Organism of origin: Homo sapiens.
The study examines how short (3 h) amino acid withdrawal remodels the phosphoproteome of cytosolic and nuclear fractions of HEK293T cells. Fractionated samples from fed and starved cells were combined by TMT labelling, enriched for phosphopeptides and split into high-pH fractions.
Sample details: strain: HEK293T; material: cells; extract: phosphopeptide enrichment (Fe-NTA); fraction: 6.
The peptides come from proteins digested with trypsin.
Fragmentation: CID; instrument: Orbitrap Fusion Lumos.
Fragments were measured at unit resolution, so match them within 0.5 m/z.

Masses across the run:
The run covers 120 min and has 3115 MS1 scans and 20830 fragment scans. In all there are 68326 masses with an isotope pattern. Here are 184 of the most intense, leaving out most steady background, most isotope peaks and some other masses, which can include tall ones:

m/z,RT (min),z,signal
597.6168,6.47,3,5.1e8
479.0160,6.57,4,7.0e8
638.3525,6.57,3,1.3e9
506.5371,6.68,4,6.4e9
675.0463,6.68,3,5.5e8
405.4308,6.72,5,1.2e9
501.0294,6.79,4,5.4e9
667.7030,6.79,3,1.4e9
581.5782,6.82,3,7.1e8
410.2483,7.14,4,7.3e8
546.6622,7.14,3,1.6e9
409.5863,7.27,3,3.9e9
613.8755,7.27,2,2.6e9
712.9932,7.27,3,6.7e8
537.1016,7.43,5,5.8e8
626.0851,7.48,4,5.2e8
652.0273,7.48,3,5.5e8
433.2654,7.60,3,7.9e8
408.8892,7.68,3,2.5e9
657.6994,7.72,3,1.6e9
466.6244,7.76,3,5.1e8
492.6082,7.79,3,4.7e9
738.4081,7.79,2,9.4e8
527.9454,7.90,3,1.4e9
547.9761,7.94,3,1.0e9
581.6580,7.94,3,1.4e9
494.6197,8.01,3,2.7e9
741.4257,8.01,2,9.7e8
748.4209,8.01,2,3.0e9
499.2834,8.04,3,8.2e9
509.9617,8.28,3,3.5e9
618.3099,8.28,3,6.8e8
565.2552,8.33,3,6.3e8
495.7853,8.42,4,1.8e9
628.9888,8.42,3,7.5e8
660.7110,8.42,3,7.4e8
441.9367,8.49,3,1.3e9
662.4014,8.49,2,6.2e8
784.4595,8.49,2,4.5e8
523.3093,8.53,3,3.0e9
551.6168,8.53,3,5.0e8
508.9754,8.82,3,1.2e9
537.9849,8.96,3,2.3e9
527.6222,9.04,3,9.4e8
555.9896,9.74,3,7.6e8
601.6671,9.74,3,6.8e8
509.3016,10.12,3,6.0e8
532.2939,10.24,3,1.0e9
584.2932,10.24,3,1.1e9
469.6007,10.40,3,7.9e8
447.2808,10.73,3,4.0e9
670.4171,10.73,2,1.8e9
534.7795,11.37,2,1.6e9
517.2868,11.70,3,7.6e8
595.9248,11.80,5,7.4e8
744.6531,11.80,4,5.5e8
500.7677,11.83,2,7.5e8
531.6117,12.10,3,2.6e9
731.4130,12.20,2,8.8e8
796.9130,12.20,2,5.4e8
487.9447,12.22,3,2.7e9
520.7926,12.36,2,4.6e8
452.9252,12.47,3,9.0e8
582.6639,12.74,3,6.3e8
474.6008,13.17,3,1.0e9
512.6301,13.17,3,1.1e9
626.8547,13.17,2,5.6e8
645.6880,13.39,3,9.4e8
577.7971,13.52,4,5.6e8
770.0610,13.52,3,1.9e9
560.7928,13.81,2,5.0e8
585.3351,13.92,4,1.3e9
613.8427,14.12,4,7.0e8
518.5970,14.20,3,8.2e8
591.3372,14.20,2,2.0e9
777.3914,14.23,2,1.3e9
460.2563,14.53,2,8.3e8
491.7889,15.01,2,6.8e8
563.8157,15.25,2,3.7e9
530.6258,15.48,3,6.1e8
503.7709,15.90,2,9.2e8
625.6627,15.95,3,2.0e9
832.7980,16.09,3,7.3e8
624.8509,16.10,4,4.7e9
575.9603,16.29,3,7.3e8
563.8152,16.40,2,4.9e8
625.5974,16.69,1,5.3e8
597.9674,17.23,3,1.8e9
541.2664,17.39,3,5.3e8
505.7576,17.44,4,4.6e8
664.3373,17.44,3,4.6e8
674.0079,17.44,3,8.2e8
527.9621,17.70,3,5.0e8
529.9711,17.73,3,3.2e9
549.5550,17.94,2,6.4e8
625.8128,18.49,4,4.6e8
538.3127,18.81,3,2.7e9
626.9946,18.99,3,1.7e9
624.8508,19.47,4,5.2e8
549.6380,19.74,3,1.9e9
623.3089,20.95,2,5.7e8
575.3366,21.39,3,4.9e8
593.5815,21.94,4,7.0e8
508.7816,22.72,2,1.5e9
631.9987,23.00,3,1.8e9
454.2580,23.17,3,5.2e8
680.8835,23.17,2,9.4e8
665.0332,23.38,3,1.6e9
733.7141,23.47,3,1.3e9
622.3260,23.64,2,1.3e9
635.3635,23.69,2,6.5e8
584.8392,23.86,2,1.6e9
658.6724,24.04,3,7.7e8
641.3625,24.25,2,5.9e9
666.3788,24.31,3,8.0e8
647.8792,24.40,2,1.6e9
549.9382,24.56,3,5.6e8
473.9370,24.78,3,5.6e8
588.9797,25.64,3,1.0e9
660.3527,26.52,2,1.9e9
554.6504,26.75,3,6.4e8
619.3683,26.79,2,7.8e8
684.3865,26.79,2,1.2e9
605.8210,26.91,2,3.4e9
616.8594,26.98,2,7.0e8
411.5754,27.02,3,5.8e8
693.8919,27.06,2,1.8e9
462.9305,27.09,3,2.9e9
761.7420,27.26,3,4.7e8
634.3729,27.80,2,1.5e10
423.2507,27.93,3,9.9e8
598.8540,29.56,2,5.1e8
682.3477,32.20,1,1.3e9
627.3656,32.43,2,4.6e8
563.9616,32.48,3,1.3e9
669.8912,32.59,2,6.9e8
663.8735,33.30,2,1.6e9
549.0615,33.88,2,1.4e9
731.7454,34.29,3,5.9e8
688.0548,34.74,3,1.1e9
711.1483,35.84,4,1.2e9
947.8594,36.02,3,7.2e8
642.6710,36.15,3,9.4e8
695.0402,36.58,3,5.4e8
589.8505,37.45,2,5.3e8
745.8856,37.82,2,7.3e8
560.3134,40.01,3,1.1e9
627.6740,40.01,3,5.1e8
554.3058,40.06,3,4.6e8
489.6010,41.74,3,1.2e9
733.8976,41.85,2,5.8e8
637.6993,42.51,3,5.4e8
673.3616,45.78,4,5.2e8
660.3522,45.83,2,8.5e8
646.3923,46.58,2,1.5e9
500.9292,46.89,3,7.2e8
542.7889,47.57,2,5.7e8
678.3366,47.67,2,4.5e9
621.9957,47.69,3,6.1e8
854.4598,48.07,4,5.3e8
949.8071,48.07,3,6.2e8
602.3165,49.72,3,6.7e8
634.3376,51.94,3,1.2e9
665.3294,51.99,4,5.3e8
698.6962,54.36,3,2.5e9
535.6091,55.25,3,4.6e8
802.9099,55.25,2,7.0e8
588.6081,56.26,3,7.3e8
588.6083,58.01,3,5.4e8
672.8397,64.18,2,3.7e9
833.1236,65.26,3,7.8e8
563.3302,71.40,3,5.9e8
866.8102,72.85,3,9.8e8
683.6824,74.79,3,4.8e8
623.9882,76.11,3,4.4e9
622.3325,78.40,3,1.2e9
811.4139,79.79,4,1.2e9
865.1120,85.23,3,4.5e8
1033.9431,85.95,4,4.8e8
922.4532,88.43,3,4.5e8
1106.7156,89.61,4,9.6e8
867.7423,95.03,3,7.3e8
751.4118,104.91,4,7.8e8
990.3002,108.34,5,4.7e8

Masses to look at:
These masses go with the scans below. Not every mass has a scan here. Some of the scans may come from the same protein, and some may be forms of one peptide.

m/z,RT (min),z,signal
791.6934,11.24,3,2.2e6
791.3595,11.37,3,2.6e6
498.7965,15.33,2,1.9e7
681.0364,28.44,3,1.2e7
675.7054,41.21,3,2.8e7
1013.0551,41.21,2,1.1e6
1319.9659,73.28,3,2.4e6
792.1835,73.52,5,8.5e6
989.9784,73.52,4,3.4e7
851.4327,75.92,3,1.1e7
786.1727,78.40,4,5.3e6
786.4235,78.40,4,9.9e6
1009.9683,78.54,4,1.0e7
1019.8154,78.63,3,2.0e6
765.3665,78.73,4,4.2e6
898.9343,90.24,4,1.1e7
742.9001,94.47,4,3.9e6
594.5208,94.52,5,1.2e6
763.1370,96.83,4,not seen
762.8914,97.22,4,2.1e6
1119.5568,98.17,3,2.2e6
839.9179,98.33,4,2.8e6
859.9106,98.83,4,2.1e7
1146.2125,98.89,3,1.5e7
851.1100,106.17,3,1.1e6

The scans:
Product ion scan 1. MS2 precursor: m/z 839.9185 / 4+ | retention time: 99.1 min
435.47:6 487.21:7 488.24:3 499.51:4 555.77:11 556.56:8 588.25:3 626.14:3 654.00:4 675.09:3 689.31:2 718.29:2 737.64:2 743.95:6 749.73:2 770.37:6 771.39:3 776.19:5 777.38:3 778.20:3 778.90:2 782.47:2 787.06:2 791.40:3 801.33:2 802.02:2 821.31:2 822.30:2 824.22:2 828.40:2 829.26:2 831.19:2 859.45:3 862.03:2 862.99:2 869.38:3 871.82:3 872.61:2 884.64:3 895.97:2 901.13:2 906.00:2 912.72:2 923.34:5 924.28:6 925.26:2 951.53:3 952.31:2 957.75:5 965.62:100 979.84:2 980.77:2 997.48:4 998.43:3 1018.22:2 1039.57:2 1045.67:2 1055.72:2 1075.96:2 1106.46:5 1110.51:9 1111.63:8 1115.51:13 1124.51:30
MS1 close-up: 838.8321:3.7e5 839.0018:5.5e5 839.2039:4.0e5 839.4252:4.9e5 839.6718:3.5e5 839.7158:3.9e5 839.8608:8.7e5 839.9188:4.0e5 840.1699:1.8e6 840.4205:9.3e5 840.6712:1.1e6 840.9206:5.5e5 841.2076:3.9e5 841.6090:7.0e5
Best match: [TMT6plex]-VVLGDGVQLPPGDYSTT[Phospho]PGGTLFSTTPGGTR
Confidence in the match: 0.50
Lower-ranked matches: [TMT6plex]-VVLGDGVQLPPGDYS[Phospho]TTPGGTLFSTTPGGTR - 0.20; [TMT6plex]-VVLGDGVQLPPGDYST[Phospho]TPGGTLFSTTPGGTR - 0.10; [TMT6plex]-VVLGDGVQLPPGDY[Phospho]STTPGGTLFSTTPGGTR - 0.05
Source protein: Eukaryotic translation initiation factor 4E-binding protein 1 (EIF4EBP1, Q13541)
What each peak is (best match):
- y5, 487.21
- y6, 588.25
- y7, 689.31
- y9, 923.34
- y17^2, 859.45
- b6, 770.37
- b7, 869.38
- b8, 997.48
- b9^2, 555.77
- b9 or b20^2, 1110.51
- b6 M+1, 771.39

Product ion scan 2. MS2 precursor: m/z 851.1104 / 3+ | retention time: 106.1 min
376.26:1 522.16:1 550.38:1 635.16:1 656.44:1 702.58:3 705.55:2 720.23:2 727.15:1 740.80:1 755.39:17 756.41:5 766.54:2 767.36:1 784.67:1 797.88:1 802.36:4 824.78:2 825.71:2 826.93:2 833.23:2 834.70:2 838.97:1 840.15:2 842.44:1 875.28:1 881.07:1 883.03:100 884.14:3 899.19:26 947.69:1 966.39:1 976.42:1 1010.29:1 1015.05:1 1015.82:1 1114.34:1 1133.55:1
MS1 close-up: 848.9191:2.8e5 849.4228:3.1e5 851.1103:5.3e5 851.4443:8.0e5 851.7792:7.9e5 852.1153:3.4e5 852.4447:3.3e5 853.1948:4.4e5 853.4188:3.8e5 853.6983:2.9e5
Best match: [TMT6plex]-TIVLVPS[Phospho]PLGQQQDMIFEAR
Confidence in the match: 0.90
Source protein: Sperm-associated antigen 5 (SPAG5, Q96R06)
What each peak is:
- y15^2, 899.19
- b5, 755.39
- b6-18, 834.70
- b5 M+1, 756.41

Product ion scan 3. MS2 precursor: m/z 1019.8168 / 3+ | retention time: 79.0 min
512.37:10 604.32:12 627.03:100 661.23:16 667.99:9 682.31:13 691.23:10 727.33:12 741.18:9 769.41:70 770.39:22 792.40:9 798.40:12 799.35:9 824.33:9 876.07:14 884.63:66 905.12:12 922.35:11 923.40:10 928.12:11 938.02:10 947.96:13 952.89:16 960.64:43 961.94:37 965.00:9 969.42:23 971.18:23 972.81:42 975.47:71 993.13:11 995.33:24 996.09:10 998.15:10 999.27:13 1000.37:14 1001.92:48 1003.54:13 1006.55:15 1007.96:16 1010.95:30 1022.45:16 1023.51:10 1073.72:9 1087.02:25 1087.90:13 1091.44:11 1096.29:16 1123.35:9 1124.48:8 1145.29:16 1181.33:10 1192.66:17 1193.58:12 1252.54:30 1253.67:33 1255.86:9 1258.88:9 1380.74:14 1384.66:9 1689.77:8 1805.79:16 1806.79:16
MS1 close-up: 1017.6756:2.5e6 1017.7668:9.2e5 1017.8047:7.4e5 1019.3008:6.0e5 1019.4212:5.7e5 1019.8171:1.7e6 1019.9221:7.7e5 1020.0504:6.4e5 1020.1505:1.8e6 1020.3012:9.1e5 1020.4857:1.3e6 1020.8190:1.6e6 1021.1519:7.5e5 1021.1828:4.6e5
Best match: [TMT6plex]-DLPTIPGVTS[Phospho]PSSDEPPMEASQSHLR
Confidence in the match: 0.65
Lower-ranked matches: [TMT6plex]-DLPTIPGVT[Phospho]SPSSDEPPMEASQSHLR - 0.15; [TMT6plex]-DLPTIPGVTSPS[Phospho]SDEPPMEASQSHLR - 0.05
Source protein: Eukaryotic translation initiation factor 4E-binding protein 1 (EIF4EBP1, Q13541)
What each peak is (best match):
- y4, 512.37
- y6, 727.33
- y7, 798.40
- y11, 1252.54
- y11^2, 627.03
- y14^2, 792.40
- y16^2, 884.63
- y21^2, 1145.29
- b5, 769.41
- b8, 1022.45
- b15, 1805.79
- b17^2, 1000.37
- y18-98^2, 969.42
- y20^2 or y21-98^2, 1096.29
- b10-98 or y22-18^2, 1192.66
- b5 M+1, 770.39
- b8 M+1, 1023.51
- b15 M+1, 1806.79

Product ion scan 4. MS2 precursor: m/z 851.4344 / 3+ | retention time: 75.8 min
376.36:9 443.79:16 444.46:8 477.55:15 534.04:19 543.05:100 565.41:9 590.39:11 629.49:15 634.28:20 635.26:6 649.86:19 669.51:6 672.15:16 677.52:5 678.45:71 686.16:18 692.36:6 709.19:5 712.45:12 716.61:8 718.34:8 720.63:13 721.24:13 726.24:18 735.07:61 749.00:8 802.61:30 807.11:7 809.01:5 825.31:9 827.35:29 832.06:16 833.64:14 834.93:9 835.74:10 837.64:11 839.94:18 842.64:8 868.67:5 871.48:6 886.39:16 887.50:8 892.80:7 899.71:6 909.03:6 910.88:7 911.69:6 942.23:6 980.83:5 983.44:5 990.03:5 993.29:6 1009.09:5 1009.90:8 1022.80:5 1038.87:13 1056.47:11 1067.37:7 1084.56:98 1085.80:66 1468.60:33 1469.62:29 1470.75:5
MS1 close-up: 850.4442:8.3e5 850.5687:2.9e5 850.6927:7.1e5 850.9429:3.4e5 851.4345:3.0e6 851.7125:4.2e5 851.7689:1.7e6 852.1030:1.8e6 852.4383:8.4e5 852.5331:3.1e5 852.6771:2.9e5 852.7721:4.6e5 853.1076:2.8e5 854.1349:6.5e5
Best match: [TMT6plex]-S[Phospho]PAS[Phospho]PLNNQGIPTPAQLTK[TMT6plex]
Confidence in the match: 0.99
Source protein: BTB/POZ domain-containing protein KCTD1 (KCTD1, Q719H9)
What each peak is:
- y1, 376.36
- y3, 590.39
- y4, 718.34
- y6, 886.39
- y6^2, 443.79
- y8, 1084.56
- y8^2, 543.05
- y12^2, 749.00
- y15^2, 910.88
- b3, 565.41
- b6, 942.23
- b7, 1056.47
- b9^2, 649.86
- b10^2, 678.45
- b11, 1468.60
- b11^2, 735.07
- b17^2, 1038.87
- b4-98, 634.28
- b10-98^2, 629.49
- b11-98^2, 686.16
- b15-18^2, 909.03
- b14-98^2 or b13^2, 833.64
- b4-98 M+1, 635.26
- y6 M+1, 887.50
- b11 M+1, 1469.62

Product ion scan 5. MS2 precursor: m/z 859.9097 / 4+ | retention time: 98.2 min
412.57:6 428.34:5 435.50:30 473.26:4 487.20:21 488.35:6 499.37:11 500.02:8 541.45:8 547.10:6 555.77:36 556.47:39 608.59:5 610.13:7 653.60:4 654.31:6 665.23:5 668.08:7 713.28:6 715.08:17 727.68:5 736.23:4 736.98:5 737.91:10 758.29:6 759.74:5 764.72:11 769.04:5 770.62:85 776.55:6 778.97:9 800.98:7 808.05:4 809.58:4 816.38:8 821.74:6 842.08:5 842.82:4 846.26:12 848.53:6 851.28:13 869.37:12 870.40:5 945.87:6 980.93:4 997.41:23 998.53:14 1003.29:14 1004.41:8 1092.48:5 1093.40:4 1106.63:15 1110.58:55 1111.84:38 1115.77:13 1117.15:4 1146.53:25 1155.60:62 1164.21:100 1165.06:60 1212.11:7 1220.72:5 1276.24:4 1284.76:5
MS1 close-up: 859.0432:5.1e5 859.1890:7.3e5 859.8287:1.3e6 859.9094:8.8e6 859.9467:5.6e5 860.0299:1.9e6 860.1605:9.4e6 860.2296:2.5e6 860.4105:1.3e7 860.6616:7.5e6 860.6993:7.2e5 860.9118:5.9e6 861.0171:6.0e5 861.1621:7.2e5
Best match: [TMT6plex]-VVLGDGVQLPPGDYSTT[Phospho]PGGTLFSTT[Phospho]PGGTR
Confidence in the match: 0.40
Lower-ranked matches: [TMT6plex]-VVLGDGVQLPPGDYS[Phospho]TTPGGTLFSTT[Phospho]PGGTR - 0.20; [TMT6plex]-VVLGDGVQLPPGDYST[Phospho]TPGGTLFSTT[Phospho]PGGTR - 0.10; [TMT6plex]-VVLGDGVQLPPGDYSTT[Phospho]PGGTLFST[Phospho]TPGGTR - 0.05
Source protein: Eukaryotic translation initiation factor 4E-binding protein 1 (EIF4EBP1, Q13541), if the peptide is right
What each peak is (best match):
- y5, 487.20
- y9, 1003.29
- y14^2, 715.08
- y18^2, 980.93
- y21^2, 1115.77
- y22^2, 1164.21
- b2, 428.34
- b5, 713.28
- b7, 869.37
- b8, 997.41
- b8^2, 499.37
- b9^2, 555.77
- y8-98, 758.29
- b21-98^2, 1111.84
- b9 or b20^2, 1110.58
- y5 M+1, 488.35
- b7 M+1, 870.40
- b8 M+1, 998.53

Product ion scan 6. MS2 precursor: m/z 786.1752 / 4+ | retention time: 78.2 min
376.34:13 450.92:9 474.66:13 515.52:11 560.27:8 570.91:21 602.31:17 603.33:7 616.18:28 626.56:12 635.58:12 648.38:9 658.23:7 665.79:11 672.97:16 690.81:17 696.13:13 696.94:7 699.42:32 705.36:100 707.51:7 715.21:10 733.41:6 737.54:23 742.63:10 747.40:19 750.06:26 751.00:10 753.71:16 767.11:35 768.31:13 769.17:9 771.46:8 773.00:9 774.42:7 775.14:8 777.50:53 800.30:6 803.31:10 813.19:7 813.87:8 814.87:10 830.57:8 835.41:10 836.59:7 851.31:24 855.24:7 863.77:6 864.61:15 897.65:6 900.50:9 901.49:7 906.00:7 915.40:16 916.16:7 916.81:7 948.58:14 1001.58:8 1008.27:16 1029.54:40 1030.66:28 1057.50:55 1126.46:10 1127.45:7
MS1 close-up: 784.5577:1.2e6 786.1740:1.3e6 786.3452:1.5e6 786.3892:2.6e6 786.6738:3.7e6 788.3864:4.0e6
Best match: [TMT6plex]-ITLTEIEPSVETTTQEK[TMT6plex]T[Phospho]PEK[TMT6plex]
Confidence in the match: 0.98
Source protein: Reticulon-1 (RTN1, Q16799)
What each peak is:
- y1, 376.34
- y3, 602.31
- y5^2, 570.91
- y6^2, 635.58
- y7^2, 699.42
- y8^2, 750.06
- y10^2, 851.31
- y11^2, 915.40
- y13^3, 672.97
- y14^2, 1057.50
- y14^3, 705.36
- b4, 658.23
- b6, 900.50
- b7, 1029.54
- b8, 1126.46
- b16^2 or a7, 1001.58
- y14-98^2 or y13^2, 1008.27
- y3 M+1, 603.33
- b7 M+1, 1030.66
- b8 M+1, 1127.45

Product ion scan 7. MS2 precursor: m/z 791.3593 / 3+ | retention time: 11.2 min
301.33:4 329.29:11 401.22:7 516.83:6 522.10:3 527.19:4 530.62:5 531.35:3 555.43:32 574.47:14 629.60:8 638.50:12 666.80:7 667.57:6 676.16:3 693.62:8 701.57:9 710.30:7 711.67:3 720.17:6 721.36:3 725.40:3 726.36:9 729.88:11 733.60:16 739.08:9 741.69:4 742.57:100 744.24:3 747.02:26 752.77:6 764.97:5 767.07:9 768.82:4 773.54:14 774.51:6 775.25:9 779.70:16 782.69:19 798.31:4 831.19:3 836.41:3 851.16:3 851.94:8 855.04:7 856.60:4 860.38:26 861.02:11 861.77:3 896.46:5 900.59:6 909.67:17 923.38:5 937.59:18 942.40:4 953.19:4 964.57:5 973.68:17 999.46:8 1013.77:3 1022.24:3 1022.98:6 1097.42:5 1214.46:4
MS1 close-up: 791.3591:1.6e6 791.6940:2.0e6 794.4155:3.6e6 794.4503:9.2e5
Best match: [TMT6plex]-VPEPPSSHSQGSGPSSGS[Phospho]PER
Confidence in the match: 0.90
Lower-ranked matches: [TMT6plex]-VPEPPSSHSQGSGPSS[Phospho]GSPER - 0.05
Source protein: Centrobin (CNTROB, Q8N137)
What each peak is (best match):
- y3, 401.22
- y8, 896.46
- y11, 1097.42
- y14^2, 725.40
- y15^2, 768.82
- y17^2, 861.02
- y18^2, 909.67
- b1, 329.29
- b3, 555.43
- b6, 836.41
- b7, 923.38
- b10^2, 638.50
- b11^2, 666.80
- b13^2, 739.08
- y5-98, 527.19
- y8-98, 798.31
- y10-98, 942.40
- y11-98, 999.46
- y13-98, 1214.46
- y17-18^2, 851.94
- y18-98^2, 860.38
- b12-18^2, 701.57
- b13-18^2, 729.88
- b18-98^2, 937.59
- a1, 301.33
- b9^2 or y17^3, 574.47
- y20-98^2 or y19^2, 973.68

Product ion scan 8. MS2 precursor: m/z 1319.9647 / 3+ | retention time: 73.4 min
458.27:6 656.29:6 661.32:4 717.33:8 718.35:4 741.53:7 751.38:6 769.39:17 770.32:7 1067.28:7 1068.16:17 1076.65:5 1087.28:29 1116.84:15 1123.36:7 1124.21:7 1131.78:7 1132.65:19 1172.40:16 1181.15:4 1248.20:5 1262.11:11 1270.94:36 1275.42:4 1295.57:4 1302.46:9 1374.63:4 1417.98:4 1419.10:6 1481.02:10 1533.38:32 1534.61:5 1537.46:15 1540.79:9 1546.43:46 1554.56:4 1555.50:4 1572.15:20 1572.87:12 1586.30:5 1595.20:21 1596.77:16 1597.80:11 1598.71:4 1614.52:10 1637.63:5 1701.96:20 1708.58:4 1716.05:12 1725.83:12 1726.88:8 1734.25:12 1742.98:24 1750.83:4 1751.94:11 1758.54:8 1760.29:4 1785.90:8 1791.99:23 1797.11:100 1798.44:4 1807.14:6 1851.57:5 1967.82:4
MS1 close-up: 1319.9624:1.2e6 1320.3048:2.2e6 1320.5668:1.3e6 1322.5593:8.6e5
Best match: [TMT6plex]-DLPTIPGVTSPSSDEPPMEAS[Phospho]QSHLRN[Deamidated]SPEDK[TMT6plex]
Confidence in the match: 0.65
Lower-ranked matches: [TMT6plex]-DLPTIPGVTSPSSDEPPMEAS[Phospho]Q[Deamidated]SHLRNSPEDK[TMT6plex] - 0.20
Source protein: Eukaryotic translation initiation factor 4E-binding protein 1 (EIF4EBP1, Q13541)
What each peak is (best match):
- y4, 717.33
- y11, 1540.79
- y22^2, 1374.63
- y23^2, 1417.98
- y27^2, 1595.20
- y30^2, 1750.83
- b2, 458.27
- b4, 656.29
- b5, 769.39
- b14, 1596.77
- b15, 1725.83
- b30^2, 1734.25
- b31^2, 1791.99
- y18-98^2, 1132.65
- y27-18^2, 1586.30
- y31-98^2, 1758.54
- y31-18^2, 1798.44
- b5-18, 751.38
- b28-98^2, 1572.15
- b31-98^2, 1742.98
- y17-98^2 or y16^2, 1068.16
- y17^2 or b20-18^2, 1116.84
- y26^2 or y27-98^2, 1546.43
- y30-98^2 or y29^2, 1701.96
- y4 M+1, 718.35
- b5 M+1, 770.32
- b14 M+1, 1597.80
- b15 M+1, 1726.88

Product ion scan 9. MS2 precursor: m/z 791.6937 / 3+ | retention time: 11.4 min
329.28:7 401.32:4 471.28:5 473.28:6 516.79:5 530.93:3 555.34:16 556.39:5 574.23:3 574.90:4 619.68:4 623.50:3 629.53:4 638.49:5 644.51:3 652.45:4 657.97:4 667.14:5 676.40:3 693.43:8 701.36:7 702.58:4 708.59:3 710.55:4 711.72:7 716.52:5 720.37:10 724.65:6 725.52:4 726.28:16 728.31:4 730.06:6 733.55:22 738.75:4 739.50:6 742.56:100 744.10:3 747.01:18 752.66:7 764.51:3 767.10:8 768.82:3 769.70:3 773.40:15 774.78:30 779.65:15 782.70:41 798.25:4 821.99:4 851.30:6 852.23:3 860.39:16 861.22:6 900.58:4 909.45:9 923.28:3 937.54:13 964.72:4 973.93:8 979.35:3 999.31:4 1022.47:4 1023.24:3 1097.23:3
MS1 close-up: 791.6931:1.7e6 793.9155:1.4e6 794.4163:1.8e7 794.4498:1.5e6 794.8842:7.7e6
Best match: [TMT6plex]-VPEPPSSHSQGSGPSSGS[Phospho]PER with an M+1 precursor
Confidence in the match: 0.70
Lower-ranked matches: [TMT6plex]-VPEPPSSHSQGSGPS[Phospho]SGSPER with an M+1 precursor - 0.15; [TMT6plex]-VPEPPSSHSQGSGPSS[Phospho]GSPER with an M+1 precursor - 0.10
Source protein: Centrobin (CNTROB, Q8N137)
What each peak is (best match):
- y3, 401.32
- y15^2, 768.82
- y18^2, 909.45
- y19^2, 973.93
- b1, 329.28
- b3, 555.34
- b4, 652.45
- b10^2, 638.49
- b12^2, 710.55
- y18-98^2, 860.39
- b18-98^2, 937.54
- b3 M+1, 556.39

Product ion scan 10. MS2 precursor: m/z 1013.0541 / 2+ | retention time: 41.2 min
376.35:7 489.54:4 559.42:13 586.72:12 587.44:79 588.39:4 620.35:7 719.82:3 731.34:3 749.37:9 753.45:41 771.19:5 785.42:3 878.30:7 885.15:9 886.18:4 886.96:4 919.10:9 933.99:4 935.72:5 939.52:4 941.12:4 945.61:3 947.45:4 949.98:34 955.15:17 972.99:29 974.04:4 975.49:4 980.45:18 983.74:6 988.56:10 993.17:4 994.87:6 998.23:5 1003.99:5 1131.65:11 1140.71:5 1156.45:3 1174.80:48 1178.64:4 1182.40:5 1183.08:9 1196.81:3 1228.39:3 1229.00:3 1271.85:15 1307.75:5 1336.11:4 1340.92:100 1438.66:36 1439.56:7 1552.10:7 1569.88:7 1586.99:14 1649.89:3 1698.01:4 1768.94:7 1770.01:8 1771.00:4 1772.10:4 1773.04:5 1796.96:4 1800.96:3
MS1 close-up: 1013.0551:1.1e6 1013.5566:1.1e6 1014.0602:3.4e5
Best match: [TMT6plex]-K[TMT6plex]PS[Phospho]PQAEEMLK[TMT6plex]
Confidence in the match: 0.99
Source protein: MAD2L1-binding protein (MAD2L1BP, Q15013)
What each peak is:
- y1, 376.35
- y3, 620.35
- y4, 749.37
- y8, 1174.80
- y10, 1438.66
- b1, 587.44
- b10, 1649.89
- y4-18, 731.34
- y10-98, 1340.92
- b3-98, 753.45
- b7-98, 1178.64
- b8-98, 1307.75
- a1, 559.42
- precursor-18^2, 1003.99
- b1 M+1, 588.39
- y10 M+1, 1439.56

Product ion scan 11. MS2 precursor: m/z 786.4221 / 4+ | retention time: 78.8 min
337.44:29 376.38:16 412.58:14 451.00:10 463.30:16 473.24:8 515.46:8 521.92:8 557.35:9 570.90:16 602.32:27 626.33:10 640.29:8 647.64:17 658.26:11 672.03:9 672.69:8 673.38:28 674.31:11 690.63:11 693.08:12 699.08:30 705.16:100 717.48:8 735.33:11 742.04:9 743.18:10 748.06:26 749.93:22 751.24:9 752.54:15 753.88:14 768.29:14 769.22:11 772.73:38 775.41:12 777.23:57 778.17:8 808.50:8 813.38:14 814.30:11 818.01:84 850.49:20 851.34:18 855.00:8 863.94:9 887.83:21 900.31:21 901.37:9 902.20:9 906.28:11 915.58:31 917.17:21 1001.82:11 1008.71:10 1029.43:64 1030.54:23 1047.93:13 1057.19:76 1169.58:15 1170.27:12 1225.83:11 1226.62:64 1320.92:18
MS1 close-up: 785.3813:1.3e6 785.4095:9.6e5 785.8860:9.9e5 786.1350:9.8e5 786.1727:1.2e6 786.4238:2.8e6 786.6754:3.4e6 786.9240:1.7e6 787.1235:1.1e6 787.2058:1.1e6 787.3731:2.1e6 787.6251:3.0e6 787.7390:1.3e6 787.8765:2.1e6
Best match: [TMT6plex]-ITLTEIEPSVETTTQEK[TMT6plex]T[Phospho]PEK[TMT6plex] with an M+1 precursor
Confidence in the match: 0.95
Source protein: Reticulon-1 (RTN1, Q16799)
What each peak is:
- y3, 602.32
- y5^2, 570.90
- y8^2, 749.93
- y11^2, 915.58
- y13^2, 1008.71
- y14^2, 1057.19
- y14^3, 705.16
- y15^3, 748.06
- b3, 557.35
- b4, 658.26
- b7, 1029.43
- b7^2, 515.46
- b16^2, 1001.82
- y5-98^2, 521.92
- b4-18, 640.29
- b13-18^2, 813.38
- b14-18^2, 863.94
- b6 or y19^3, 900.31
- b7 M+1, 1030.54

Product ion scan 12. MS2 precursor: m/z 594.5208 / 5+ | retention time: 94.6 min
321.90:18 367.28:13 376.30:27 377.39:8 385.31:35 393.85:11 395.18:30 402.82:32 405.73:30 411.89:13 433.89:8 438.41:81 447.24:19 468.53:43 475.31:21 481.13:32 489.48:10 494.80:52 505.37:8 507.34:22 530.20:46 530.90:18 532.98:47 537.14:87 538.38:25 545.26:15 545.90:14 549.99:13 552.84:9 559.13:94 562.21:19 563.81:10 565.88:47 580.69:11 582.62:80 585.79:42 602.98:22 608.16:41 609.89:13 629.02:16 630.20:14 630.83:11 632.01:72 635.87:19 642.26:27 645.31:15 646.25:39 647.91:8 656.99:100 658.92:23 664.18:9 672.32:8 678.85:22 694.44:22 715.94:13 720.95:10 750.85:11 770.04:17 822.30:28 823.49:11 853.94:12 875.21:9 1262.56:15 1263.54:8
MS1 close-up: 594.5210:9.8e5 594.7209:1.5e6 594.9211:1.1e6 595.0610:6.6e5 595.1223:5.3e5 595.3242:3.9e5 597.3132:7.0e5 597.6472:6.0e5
Best match: [TMT6plex]-TVSFSAIEVVPAPEPPPAT[Phospho]PPQAK[TMT6plex]
Confidence in the match: 0.99
Source protein: Histone-lysine N-methyltransferase SETD1A (SETD1A, O15047)
What each peak is:
- y1, 376.30
- y2, 447.24
- y5^2, 385.31
- y10^2, 656.99
- y12^2, 770.04
- y14^2, 853.94
- b6, 822.30
- b10, 1262.56
- b12^2, 715.94
- y10-18^2, 647.91
- y12-98^2, 720.95
- y10-98^2 or y9^2, 608.16
- y1 M+1, 377.39
- b6 M+1, 823.49
- b10 M+1, 1263.54

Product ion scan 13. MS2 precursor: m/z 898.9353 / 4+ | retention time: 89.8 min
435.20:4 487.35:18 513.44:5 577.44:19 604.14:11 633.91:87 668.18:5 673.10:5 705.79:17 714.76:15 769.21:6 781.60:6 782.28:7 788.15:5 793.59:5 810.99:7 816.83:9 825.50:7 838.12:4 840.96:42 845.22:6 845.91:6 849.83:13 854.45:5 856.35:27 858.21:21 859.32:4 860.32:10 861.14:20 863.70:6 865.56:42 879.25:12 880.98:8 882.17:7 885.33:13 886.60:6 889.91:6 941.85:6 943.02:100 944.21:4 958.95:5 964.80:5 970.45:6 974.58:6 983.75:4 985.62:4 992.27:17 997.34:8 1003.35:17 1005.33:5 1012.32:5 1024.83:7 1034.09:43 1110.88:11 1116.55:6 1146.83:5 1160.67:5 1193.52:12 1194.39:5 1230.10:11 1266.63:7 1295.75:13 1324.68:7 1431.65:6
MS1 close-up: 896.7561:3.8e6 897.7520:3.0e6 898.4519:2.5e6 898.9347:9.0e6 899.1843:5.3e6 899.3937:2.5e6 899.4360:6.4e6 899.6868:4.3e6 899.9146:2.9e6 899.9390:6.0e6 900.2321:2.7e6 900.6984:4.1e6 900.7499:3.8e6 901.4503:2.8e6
Best match: [TMT6plex]-RVVLGDGVQLPPGDYSTT[Phospho]PGGTLFSTT[Phospho]PGGTR
Confidence in the match: 0.55
Lower-ranked matches: [TMT6plex]-RVVLGDGVQLPPGDYST[Phospho]TPGGTLFSTT[Phospho]PGGTR - 0.10; [TMT6plex]-RVVLGDGVQLPPGDYS[Phospho]TTPGGTLFSTT[Phospho]PGGTR - 0.10
Source protein: Eukaryotic translation initiation factor 4E-binding protein 1 (EIF4EBP1, Q13541), if the peptide is right
What each peak is (best match):
- y5, 487.35
- y6, 668.18
- y7, 769.21
- y8, 856.35
- y9, 1003.35
- y10, 1116.55
- y14^2, 714.76
- b8^2, 513.44
- b9^2, 577.44
- b10, 1266.63
- b10^2, 633.91
- b14^2, 816.83
- b23^2, 1295.75
- b18-98^2, 1034.09
- b22-18^2, 1230.10

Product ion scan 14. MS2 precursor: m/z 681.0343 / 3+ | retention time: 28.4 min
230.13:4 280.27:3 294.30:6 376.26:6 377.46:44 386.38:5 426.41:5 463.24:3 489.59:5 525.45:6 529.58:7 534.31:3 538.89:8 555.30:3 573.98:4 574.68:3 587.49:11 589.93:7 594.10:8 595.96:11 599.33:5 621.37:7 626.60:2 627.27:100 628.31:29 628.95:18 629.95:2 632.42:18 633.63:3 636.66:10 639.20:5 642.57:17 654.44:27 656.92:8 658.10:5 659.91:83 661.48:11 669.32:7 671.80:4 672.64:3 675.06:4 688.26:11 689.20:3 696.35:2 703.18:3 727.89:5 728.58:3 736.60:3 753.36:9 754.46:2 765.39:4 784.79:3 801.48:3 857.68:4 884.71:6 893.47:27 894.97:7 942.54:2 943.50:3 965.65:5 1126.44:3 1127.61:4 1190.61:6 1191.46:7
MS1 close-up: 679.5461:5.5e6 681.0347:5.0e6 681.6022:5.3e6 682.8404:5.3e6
Compared with scan 10, this peptide measures about 15.99 Da heavier. Recurring here: that scan's b1 and y1. Moved by the same mass: scan 10's y3 to 636.66, y8 to 1190.61.
Best match: [TMT6plex]-K[TMT6plex]PS[Phospho]PQAEEM[Oxidation]LK[TMT6plex]
Confidence in the match: 0.99
Source protein: MAD2L1-binding protein (MAD2L1BP, Q15013)
What each peak is:
- y1, 376.26
- y2, 489.59
- y3, 636.66
- y6, 965.65
- y8, 1190.61
- y8^2, 595.96
- b1, 587.49
- b6^2, 574.68
- b7^2, 639.20
- b3-98^2, 377.46
- b6-98^2, 525.45
- b7-98^2, 589.93
- b8-98^2, 654.44
- b10-98^2, 784.79

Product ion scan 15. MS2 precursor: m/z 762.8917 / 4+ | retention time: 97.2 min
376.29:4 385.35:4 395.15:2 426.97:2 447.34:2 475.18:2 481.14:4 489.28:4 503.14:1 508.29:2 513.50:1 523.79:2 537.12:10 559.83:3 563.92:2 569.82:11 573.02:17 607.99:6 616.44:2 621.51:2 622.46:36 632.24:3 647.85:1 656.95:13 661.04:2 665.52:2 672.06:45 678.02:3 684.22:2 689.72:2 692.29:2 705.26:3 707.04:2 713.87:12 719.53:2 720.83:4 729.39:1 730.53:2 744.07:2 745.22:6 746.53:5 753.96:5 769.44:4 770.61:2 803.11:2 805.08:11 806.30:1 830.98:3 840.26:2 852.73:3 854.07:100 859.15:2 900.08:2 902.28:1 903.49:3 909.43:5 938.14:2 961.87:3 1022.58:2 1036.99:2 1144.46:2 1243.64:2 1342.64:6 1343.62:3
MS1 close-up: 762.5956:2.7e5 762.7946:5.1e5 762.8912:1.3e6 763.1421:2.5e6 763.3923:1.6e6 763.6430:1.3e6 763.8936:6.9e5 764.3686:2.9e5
Best match: [TMT6plex]-TVS[Phospho]FSAIEVVPAPEPPPAT[Phospho]PPQAK[TMT6plex]
Confidence in the match: 0.40
Lower-ranked matches: [TMT6plex]-T[Phospho]VSFSAIEVVPAPEPPPAT[Phospho]PPQAK[TMT6plex] - 0.35; [TMT6plex]-TVSFS[Phospho]AIEVVPAPEPPPAT[Phospho]PPQAK[TMT6plex] - 0.25
Source protein: Histone-lysine N-methyltransferase SETD1A (SETD1A, O15047)
What each peak is (best match):
- y1, 376.29
- y5, 769.44
- y5^2, 385.35
- y10^2, 656.95
- y14^2, 854.07
- y15^2, 903.49
- b8, 1144.46
- b8^2, 573.02
- b9^2, 622.46
- b10, 1342.64
- y10-98^2, 607.99
- y12-98^2, 720.83
- y4 or b10^2, 672.06
- y5 M+1, 770.61

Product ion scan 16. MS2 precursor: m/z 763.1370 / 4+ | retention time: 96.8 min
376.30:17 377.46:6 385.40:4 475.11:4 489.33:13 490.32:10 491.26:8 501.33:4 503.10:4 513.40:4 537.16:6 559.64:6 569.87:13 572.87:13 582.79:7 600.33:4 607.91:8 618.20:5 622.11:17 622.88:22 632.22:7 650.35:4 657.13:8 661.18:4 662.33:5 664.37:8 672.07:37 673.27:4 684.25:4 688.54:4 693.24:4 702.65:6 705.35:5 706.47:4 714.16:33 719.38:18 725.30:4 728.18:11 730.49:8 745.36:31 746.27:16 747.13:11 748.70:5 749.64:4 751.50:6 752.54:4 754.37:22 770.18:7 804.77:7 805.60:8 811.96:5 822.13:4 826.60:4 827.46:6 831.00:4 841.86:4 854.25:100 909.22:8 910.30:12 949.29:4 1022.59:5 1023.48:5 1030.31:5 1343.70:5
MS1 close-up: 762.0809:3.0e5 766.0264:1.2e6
Best match: [TMT6plex]-TVSFS[Phospho]AIEVVPAPEPPPAT[Phospho]PPQ[Deamidated]AK[TMT6plex]
Confidence in the match: 0.40
Lower-ranked matches: [TMT6plex]-TVSFS[Phospho]AIEVVPAPEPPPAT[Phospho]PPQAK[TMT6plex] with an M+1 precursor - 0.40; [TMT6plex]-TVS[Phospho]FSAIEVVPAPEPPPAT[Phospho]PPQAK[TMT6plex] with an M+1 precursor - 0.10
Source protein: Histone-lysine N-methyltransferase SETD1A (SETD1A, O15047)
What each peak is (best match):
- y1, 376.30
- y7, 1022.59
- y14^2, 854.25
- b4, 664.37
- b8^2, 572.87
- b10^2, 672.07
- a3, 489.33
- y14-98^2 or y13^2, 805.60
- y1 M+1, 377.46

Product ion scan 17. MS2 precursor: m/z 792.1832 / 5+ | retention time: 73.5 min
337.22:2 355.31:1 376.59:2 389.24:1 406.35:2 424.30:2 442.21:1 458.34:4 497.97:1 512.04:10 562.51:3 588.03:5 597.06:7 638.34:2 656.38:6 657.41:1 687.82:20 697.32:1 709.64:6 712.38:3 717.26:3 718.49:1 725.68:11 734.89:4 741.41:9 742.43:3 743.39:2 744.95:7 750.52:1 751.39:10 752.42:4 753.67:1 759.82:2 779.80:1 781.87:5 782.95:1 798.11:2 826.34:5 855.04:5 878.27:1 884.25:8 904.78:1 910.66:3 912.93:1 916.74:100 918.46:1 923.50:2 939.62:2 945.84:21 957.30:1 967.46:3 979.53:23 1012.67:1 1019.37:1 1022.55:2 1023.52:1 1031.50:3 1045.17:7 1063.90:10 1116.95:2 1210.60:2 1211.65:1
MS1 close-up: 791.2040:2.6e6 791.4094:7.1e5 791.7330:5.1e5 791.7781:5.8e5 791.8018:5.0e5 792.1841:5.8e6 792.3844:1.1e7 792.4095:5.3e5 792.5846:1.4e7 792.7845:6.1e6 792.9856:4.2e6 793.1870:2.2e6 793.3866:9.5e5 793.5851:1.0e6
Best match: [TMT6plex]-DLPTIPGVTSPSSDEPPMEASQSHLRNS[Phospho]PEDK[TMT6plex]
Confidence in the match: 0.35
Lower-ranked matches: [TMT6plex]-DLPTIPGVTSPSSDEPPMEASQS[Phospho]HLRNSPEDK[TMT6plex] - 0.30; [TMT6plex]-DLPTIPGVTSPSSDEPPMEAS[Phospho]QSHLRNSPEDK[TMT6plex] - 0.10; [TMT6plex]-DLPTIPGVTS[Phospho]PSSDEPPMEASQSHLRNSPEDK[TMT6plex] - 0.05
Source protein: Eukaryotic translation initiation factor 4E-binding protein 1 (EIF4EBP1, Q13541)
What each peak is (best match):
- y4, 717.26
- y5, 884.25
- y22^3, 916.74
- y23^3, 945.84
- y27^3, 1063.90
- b2, 458.34
- b4, 656.38
- b8^2, 512.04
- b4-18, 638.34
- b5-18, 751.39
- a5 or b13^2, 741.41
- y25-98^3 or y24^3, 979.53
- b4 M+1, 657.41
- b5-18 M+1, 752.42

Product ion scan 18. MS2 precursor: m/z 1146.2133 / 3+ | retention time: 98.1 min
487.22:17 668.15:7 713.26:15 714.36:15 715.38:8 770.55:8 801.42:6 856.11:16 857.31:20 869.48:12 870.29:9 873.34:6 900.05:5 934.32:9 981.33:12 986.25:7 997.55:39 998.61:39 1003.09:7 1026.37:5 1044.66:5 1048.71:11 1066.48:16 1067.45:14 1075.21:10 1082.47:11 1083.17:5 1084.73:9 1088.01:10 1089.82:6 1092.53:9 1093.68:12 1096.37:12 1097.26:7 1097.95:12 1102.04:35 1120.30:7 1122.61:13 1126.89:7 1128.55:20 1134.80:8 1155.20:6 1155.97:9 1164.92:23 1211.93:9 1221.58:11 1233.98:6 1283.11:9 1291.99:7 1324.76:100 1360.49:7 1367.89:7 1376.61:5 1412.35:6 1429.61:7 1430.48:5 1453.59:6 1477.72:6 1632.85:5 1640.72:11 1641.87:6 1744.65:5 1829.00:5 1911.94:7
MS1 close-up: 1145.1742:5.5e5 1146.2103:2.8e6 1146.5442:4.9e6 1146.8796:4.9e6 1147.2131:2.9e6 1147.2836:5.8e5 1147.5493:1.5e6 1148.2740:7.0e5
Best match: [TMT6plex]-VVLGDGVQLPPGDYSTT[Phospho]PGGTLFSTT[Phospho]PGGTR
Confidence in the match: 0.35
Lower-ranked matches: [TMT6plex]-VVLGDGVQLPPGDYS[Phospho]TTPGGTLFSTT[Phospho]PGGTR - 0.15; [TMT6plex]-VVLGDGVQLPPGDYST[Phospho]TPGGTLFSTT[Phospho]PGGTR - 0.10; [TMT6plex]-VVLGDGVQLPPGDYSTT[Phospho]PGGTLFS[Phospho]TTPGGTR - 0.05
Source protein: Eukaryotic translation initiation factor 4E-binding protein 1 (EIF4EBP1, Q13541), if the peptide is right
What each peak is (best match):
- y5, 487.22
- y6, 668.15
- y16^2, 856.11
- y18^2, 981.33
- b5, 713.26
- b6, 770.55
- b7, 869.48
- b8, 997.55
- b19^2, 1082.47
- y21-98^2, 1066.48
- b9-18, 1092.53
- b9-17, 1093.68
- b18-18^2, 1044.66
- y23-17^2 or y23-18^2, 1211.93

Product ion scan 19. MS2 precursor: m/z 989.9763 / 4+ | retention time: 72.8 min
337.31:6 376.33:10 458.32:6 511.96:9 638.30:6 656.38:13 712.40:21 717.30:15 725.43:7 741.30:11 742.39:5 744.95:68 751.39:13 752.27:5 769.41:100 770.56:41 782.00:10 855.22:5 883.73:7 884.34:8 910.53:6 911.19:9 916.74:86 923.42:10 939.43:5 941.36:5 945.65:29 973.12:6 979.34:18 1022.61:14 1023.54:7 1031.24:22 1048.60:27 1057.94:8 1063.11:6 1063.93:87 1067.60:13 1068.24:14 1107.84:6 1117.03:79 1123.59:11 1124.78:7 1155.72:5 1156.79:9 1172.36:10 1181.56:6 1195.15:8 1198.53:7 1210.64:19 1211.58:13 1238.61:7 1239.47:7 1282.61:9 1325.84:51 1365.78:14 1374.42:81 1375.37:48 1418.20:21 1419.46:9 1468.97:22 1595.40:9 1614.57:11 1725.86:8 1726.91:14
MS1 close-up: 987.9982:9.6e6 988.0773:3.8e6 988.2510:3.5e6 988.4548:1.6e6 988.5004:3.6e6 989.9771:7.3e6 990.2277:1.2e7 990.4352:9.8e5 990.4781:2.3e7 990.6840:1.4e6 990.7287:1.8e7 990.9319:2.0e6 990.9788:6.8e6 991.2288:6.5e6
Best match: [TMT6plex]-DLPTIPGVTSPSSDEPPMEASQSHLRNS[Phospho]PEDK[TMT6plex]
Confidence in the match: 0.80
Lower-ranked matches: [TMT6plex]-DLPTIPGVTSPSSDEPPMEAS[Phospho]QSHLRNSPEDK[TMT6plex] - 0.10
Source protein: Eukaryotic translation initiation factor 4E-binding protein 1 (EIF4EBP1, Q13541)
What each peak is (best match):
- y1, 376.33
- y4, 717.30
- y5, 884.34
- y16^2, 1068.24
- y17^3, 744.95
- y19^2, 1238.61
- y20^3, 855.22
- y21^2, 1325.84
- y22^2, 1374.42
- y22^3, 916.74
- y23^3, 945.65
- y24^3, 979.34
- y26^3, 1031.24
- y27^3, 1063.93
- b2, 458.32
- b4, 656.38
- b5, 769.41
- b7, 923.42
- b8, 1022.61
- b8^2, 511.96
- b9, 1123.59
- b10, 1210.64
- b15, 1725.86
- y17-98^2, 1067.60
- y24-98^2, 1419.46
- y25-98^2, 1468.97
- b4-18, 638.30
- b5-18, 751.39
- b5-18 M+1, 752.27
- b5 M+1, 770.56
- b8 M+1, 1023.54
- b9 M+1, 1124.78
- b10 M+1, 1211.58

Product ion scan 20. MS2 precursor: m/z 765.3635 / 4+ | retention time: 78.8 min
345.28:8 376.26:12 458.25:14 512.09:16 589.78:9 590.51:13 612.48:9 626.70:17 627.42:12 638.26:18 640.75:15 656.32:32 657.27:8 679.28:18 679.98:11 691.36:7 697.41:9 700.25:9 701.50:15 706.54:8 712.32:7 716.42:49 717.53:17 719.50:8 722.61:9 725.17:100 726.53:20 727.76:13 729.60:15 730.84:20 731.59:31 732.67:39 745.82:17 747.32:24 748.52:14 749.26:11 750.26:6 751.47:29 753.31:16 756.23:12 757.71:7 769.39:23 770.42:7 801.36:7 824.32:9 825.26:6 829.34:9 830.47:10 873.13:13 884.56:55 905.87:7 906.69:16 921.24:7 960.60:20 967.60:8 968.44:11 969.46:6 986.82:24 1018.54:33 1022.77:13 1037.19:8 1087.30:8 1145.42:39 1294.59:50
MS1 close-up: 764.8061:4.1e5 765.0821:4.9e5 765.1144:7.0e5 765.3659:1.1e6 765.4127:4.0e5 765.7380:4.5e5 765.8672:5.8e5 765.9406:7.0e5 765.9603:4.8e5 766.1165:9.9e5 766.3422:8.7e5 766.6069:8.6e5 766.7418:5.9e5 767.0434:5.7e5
Best match: [TMT6plex]-DLPTIPGVTS[Phospho]PSSDEPPMEASQSHLR with an M+1 precursor
Confidence in the match: 0.85
Lower-ranked matches: [TMT6plex]-DLPTIPGVT[Phospho]SPSSDEPPMEASQSHLR with an M+1 precursor - 0.10
Source protein: Eukaryotic translation initiation factor 4E-binding protein 1 (EIF4EBP1, Q13541)
What each peak is (best match):
- y4, 512.09
- y12^2, 691.36
- y13^2, 749.26
- y16^2, 884.56
- y18^2, 1018.54
- y19^3, 712.32
- y20^3, 731.59
- y21^2, 1145.42
- y22^3, 801.36
- b1, 345.28
- b2, 458.25
- b4, 656.32
- b5, 769.39
- b4-18, 638.26
- b5-18, 751.47
- b13-98^2, 732.67
- b4 M+1, 657.27
- b5 M+1, 770.42

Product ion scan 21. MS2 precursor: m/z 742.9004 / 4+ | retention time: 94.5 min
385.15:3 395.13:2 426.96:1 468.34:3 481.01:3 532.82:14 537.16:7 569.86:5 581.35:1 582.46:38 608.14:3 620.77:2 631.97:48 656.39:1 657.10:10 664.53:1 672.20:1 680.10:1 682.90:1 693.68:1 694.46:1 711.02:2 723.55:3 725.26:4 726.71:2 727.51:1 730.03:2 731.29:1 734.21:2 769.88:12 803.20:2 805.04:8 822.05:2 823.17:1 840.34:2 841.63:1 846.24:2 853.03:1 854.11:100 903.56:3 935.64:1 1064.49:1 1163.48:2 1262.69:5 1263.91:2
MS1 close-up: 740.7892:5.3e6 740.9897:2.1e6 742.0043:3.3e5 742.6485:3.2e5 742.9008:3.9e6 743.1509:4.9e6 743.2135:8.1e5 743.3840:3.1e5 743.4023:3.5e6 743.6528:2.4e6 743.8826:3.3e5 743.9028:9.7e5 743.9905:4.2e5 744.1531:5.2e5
Same neutral mass as scan 12, at another charge and at about the same time. Recurring here: scan 12's b10, y5^2, y10^2, y12^2 and y14^2.
Best match: [TMT6plex]-TVSFSAIEVVPAPEPPPAT[Phospho]PPQAK[TMT6plex]
Confidence in the match: 0.99
Source protein: Histone-lysine N-methyltransferase SETD1A (SETD1A, O15047)
What each peak is:
- y5^2, 385.15
- y10^2, 657.10
- y12^2, 769.88
- y14^2, 854.11
- y15^2, 903.56
- b7^2, 468.34
- b8^2, 532.82
- b9^2, 582.46
- b10, 1262.69
- b10^2, 631.97
- y14-98^2, 805.04

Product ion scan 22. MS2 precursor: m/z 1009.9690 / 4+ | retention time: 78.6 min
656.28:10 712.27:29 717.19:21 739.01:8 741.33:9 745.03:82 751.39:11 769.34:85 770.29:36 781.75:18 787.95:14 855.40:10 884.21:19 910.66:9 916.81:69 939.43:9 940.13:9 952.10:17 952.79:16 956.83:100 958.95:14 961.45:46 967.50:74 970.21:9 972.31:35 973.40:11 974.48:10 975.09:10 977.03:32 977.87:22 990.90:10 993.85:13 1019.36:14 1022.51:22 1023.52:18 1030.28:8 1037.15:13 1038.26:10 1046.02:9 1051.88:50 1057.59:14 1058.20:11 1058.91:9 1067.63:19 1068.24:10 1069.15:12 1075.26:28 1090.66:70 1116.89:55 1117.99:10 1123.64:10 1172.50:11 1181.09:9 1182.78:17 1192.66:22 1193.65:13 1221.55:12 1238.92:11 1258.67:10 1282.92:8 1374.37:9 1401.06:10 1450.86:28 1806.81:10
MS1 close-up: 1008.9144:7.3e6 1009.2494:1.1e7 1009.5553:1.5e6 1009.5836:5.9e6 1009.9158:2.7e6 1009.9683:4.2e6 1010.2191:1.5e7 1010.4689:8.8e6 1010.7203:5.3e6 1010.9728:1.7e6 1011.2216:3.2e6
Best match: [TMT6plex]-DLPTIPGVTS[Phospho]PSSDEPPMEASQSHLRNS[Phospho]PEDK[TMT6plex]
Confidence in the match: 0.35
Lower-ranked matches: [TMT6plex]-DLPTIPGVTSPS[Phospho]SDEPPMEASQSHLRNS[Phospho]PEDK[TMT6plex] - 0.15; [TMT6plex]-DLPTIPGVTSPSS[Phospho]DEPPMEASQSHLRNS[Phospho]PEDK[TMT6plex] - 0.10; [TMT6plex]-DLPTIPGVTS[Phospho]PSSDEPPMEAS[Phospho]QSHLRNSPEDK[TMT6plex] - 0.10
Source protein: Eukaryotic translation initiation factor 4E-binding protein 1 (EIF4EBP1, Q13541), if the peptide is right
What each peak is (best match):
- y4, 717.19
- y5, 884.21
- y16^2, 1068.24
- y17^3, 745.03
- y18^2, 1181.09
- y19^2, 1238.92
- y22^2, 1374.37
- y23^3, 972.31
- b4, 656.28
- b5, 769.34
- b8, 1022.51
- b9, 1123.64
- b16^2, 952.10
- b27^3, 1051.88
- b5-18, 751.39
- b10-98, 1192.66
- a5, 741.33
- y17^2 or b20-98^2, 1116.89
- b5 M+1, 770.29
- b8 M+1, 1023.52
- b10-98 M+1, 1193.65

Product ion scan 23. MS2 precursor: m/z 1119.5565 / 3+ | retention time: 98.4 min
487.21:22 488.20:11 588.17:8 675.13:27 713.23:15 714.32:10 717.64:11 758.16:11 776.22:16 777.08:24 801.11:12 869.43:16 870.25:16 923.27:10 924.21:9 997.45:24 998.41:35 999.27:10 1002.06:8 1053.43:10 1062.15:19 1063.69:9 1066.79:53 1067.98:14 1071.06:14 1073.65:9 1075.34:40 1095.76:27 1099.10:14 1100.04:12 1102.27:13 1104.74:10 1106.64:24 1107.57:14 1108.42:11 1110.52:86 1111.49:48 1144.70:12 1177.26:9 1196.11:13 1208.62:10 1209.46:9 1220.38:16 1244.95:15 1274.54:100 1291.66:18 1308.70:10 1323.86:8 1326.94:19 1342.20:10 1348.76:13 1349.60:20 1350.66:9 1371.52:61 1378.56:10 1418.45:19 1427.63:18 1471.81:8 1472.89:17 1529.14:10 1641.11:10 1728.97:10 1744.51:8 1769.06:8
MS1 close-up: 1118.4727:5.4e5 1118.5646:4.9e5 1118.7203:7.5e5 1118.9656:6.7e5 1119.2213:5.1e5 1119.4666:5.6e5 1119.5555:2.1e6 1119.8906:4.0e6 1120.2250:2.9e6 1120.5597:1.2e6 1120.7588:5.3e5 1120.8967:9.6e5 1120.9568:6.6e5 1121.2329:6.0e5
Best match: [TMT6plex]-VVLGDGVQLPPGDYSTT[Phospho]PGGTLFSTTPGGTR
Confidence in the match: 0.50
Lower-ranked matches: [TMT6plex]-VVLGDGVQLPPGDYS[Phospho]TTPGGTLFSTTPGGTR - 0.20; [TMT6plex]-VVLGDGVQLPPGDYST[Phospho]TPGGTLFSTTPGGTR - 0.10; [TMT6plex]-VVLGDGVQLPPGDY[Phospho]STTPGGTLFSTTPGGTR - 0.10
Source protein: Eukaryotic translation initiation factor 4E-binding protein 1 (EIF4EBP1, Q13541)
What each peak is (best match):
- y5, 487.21
- y6, 588.17
- y8, 776.22
- y9, 923.27
- y19^2, 998.41
- y21^2, 1075.34
- b5, 713.23
- b7, 869.43
- b8, 997.45
- b18^2, 1053.43
- b22-18^2, 1208.62
- b9 or b20^2, 1110.52
- y24^2 or y25-98^2, 1244.95
- y27-18^2 or y27-17^2, 1371.52

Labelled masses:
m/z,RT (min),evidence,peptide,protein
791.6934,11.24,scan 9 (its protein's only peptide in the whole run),[TMT6plex]-VPEPPSSHSQGSGPSSGS[Phospho]PER with an M+1 precursor (site uncertain),CNTROB (rests on one peptide)
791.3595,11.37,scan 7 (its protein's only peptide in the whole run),[TMT6plex]-VPEPPSSHSQGSGPSSGS[Phospho]PER (site uncertain),CNTROB (rests on one peptide)
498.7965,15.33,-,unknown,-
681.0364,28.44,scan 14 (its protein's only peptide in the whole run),[TMT6plex]-K[TMT6plex]PS[Phospho]PQAEEM[Oxidation]LK[TMT6plex],MAD2L1BP (rests on one peptide)
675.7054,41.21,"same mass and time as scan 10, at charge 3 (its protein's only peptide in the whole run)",[TMT6plex]-K[TMT6plex]PS[Phospho]PQAEEMLK[TMT6plex],MAD2L1BP (rests on one peptide)
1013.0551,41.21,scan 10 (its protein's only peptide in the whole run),[TMT6plex]-K[TMT6plex]PS[Phospho]PQAEEMLK[TMT6plex],MAD2L1BP (rests on one peptide)
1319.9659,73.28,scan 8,[TMT6plex]-DLPTIPGVTSPSSDEPPMEAS[Phospho]QSHLRN[Deamidated]SPEDK[TMT6plex] (uncertain),EIF4EBP1
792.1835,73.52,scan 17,[TMT6plex]-DLPTIPGVTSPSSDEPPMEASQSHLRNS[Phospho]PEDK[TMT6plex] (site uncertain),EIF4EBP1
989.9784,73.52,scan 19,[TMT6plex]-DLPTIPGVTSPSSDEPPMEASQSHLRNS[Phospho]PEDK[TMT6plex] (site uncertain),EIF4EBP1
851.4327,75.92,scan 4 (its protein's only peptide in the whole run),[TMT6plex]-S[Phospho]PAS[Phospho]PLNNQGIPTPAQLTK[TMT6plex],KCTD1 (rests on one peptide)
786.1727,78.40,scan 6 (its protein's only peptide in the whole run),[TMT6plex]-ITLTEIEPSVETTTQEK[TMT6plex]T[Phospho]PEK[TMT6plex],RTN1 (rests on one peptide)
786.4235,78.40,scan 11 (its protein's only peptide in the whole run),[TMT6plex]-ITLTEIEPSVETTTQEK[TMT6plex]T[Phospho]PEK[TMT6plex] with an M+1 precursor,RTN1 (rests on one peptide)
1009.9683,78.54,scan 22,[TMT6plex]-DLPTIPGVTS[Phospho]PSSDEPPMEASQSHLRNS[Phospho]PEDK[TMT6plex] (only a guess),"EIF4EBP1, if the peptide is right"
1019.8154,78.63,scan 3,[TMT6plex]-DLPTIPGVTS[Phospho]PSSDEPPMEASQSHLR (site uncertain),EIF4EBP1
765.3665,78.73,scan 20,[TMT6plex]-DLPTIPGVTS[Phospho]PSSDEPPMEASQSHLR with an M+1 precursor (site uncertain),EIF4EBP1
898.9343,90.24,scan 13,[TMT6plex]-RVVLGDGVQLPPGDYSTT[Phospho]PGGTLFSTT[Phospho]PGGTR (uncertain),"EIF4EBP1, if the peptide is right"
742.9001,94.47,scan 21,[TMT6plex]-TVSFSAIEVVPAPEPPPAT[Phospho]PPQAK[TMT6plex],SETD1A
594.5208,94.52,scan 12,[TMT6plex]-TVSFSAIEVVPAPEPPPAT[Phospho]PPQAK[TMT6plex],SETD1A
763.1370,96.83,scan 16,[TMT6plex]-TVSFS[Phospho]AIEVVPAPEPPPAT[Phospho]PPQ[Deamidated]AK[TMT6plex] (modification uncertain),SETD1A
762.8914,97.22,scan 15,[TMT6plex]-TVS[Phospho]FSAIEVVPAPEPPPAT[Phospho]PPQAK[TMT6plex] (site uncertain),SETD1A
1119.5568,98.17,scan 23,[TMT6plex]-VVLGDGVQLPPGDYSTT[Phospho]PGGTLFSTTPGGTR (site uncertain),EIF4EBP1
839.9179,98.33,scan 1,[TMT6plex]-VVLGDGVQLPPGDYSTT[Phospho]PGGTLFSTTPGGTR (site uncertain),EIF4EBP1
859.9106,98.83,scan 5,[TMT6plex]-VVLGDGVQLPPGDYSTT[Phospho]PGGTLFSTT[Phospho]PGGTR (only a guess),"EIF4EBP1, if the peptide is right"
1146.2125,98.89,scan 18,[TMT6plex]-VVLGDGVQLPPGDYSTT[Phospho]PGGTLFSTT[Phospho]PGGTR (only a guess),"EIF4EBP1, if the peptide is right"
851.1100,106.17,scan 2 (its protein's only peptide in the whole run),[TMT6plex]-TIVLVPS[Phospho]PLGQQQDMIFEAR,SPAG5 (rests on one peptide)

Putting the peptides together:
- Scans 1, 3, 8, 17, 19, 20 and 23: 3 peptides of Eukaryotic translation initiation factor 4E-binding protein 1 (EIF4EBP1, Q13541). These scans cover residues 21-51 and 74-105 of its 118 residues. Scans 5, 13, 18 and 22 may belong here too.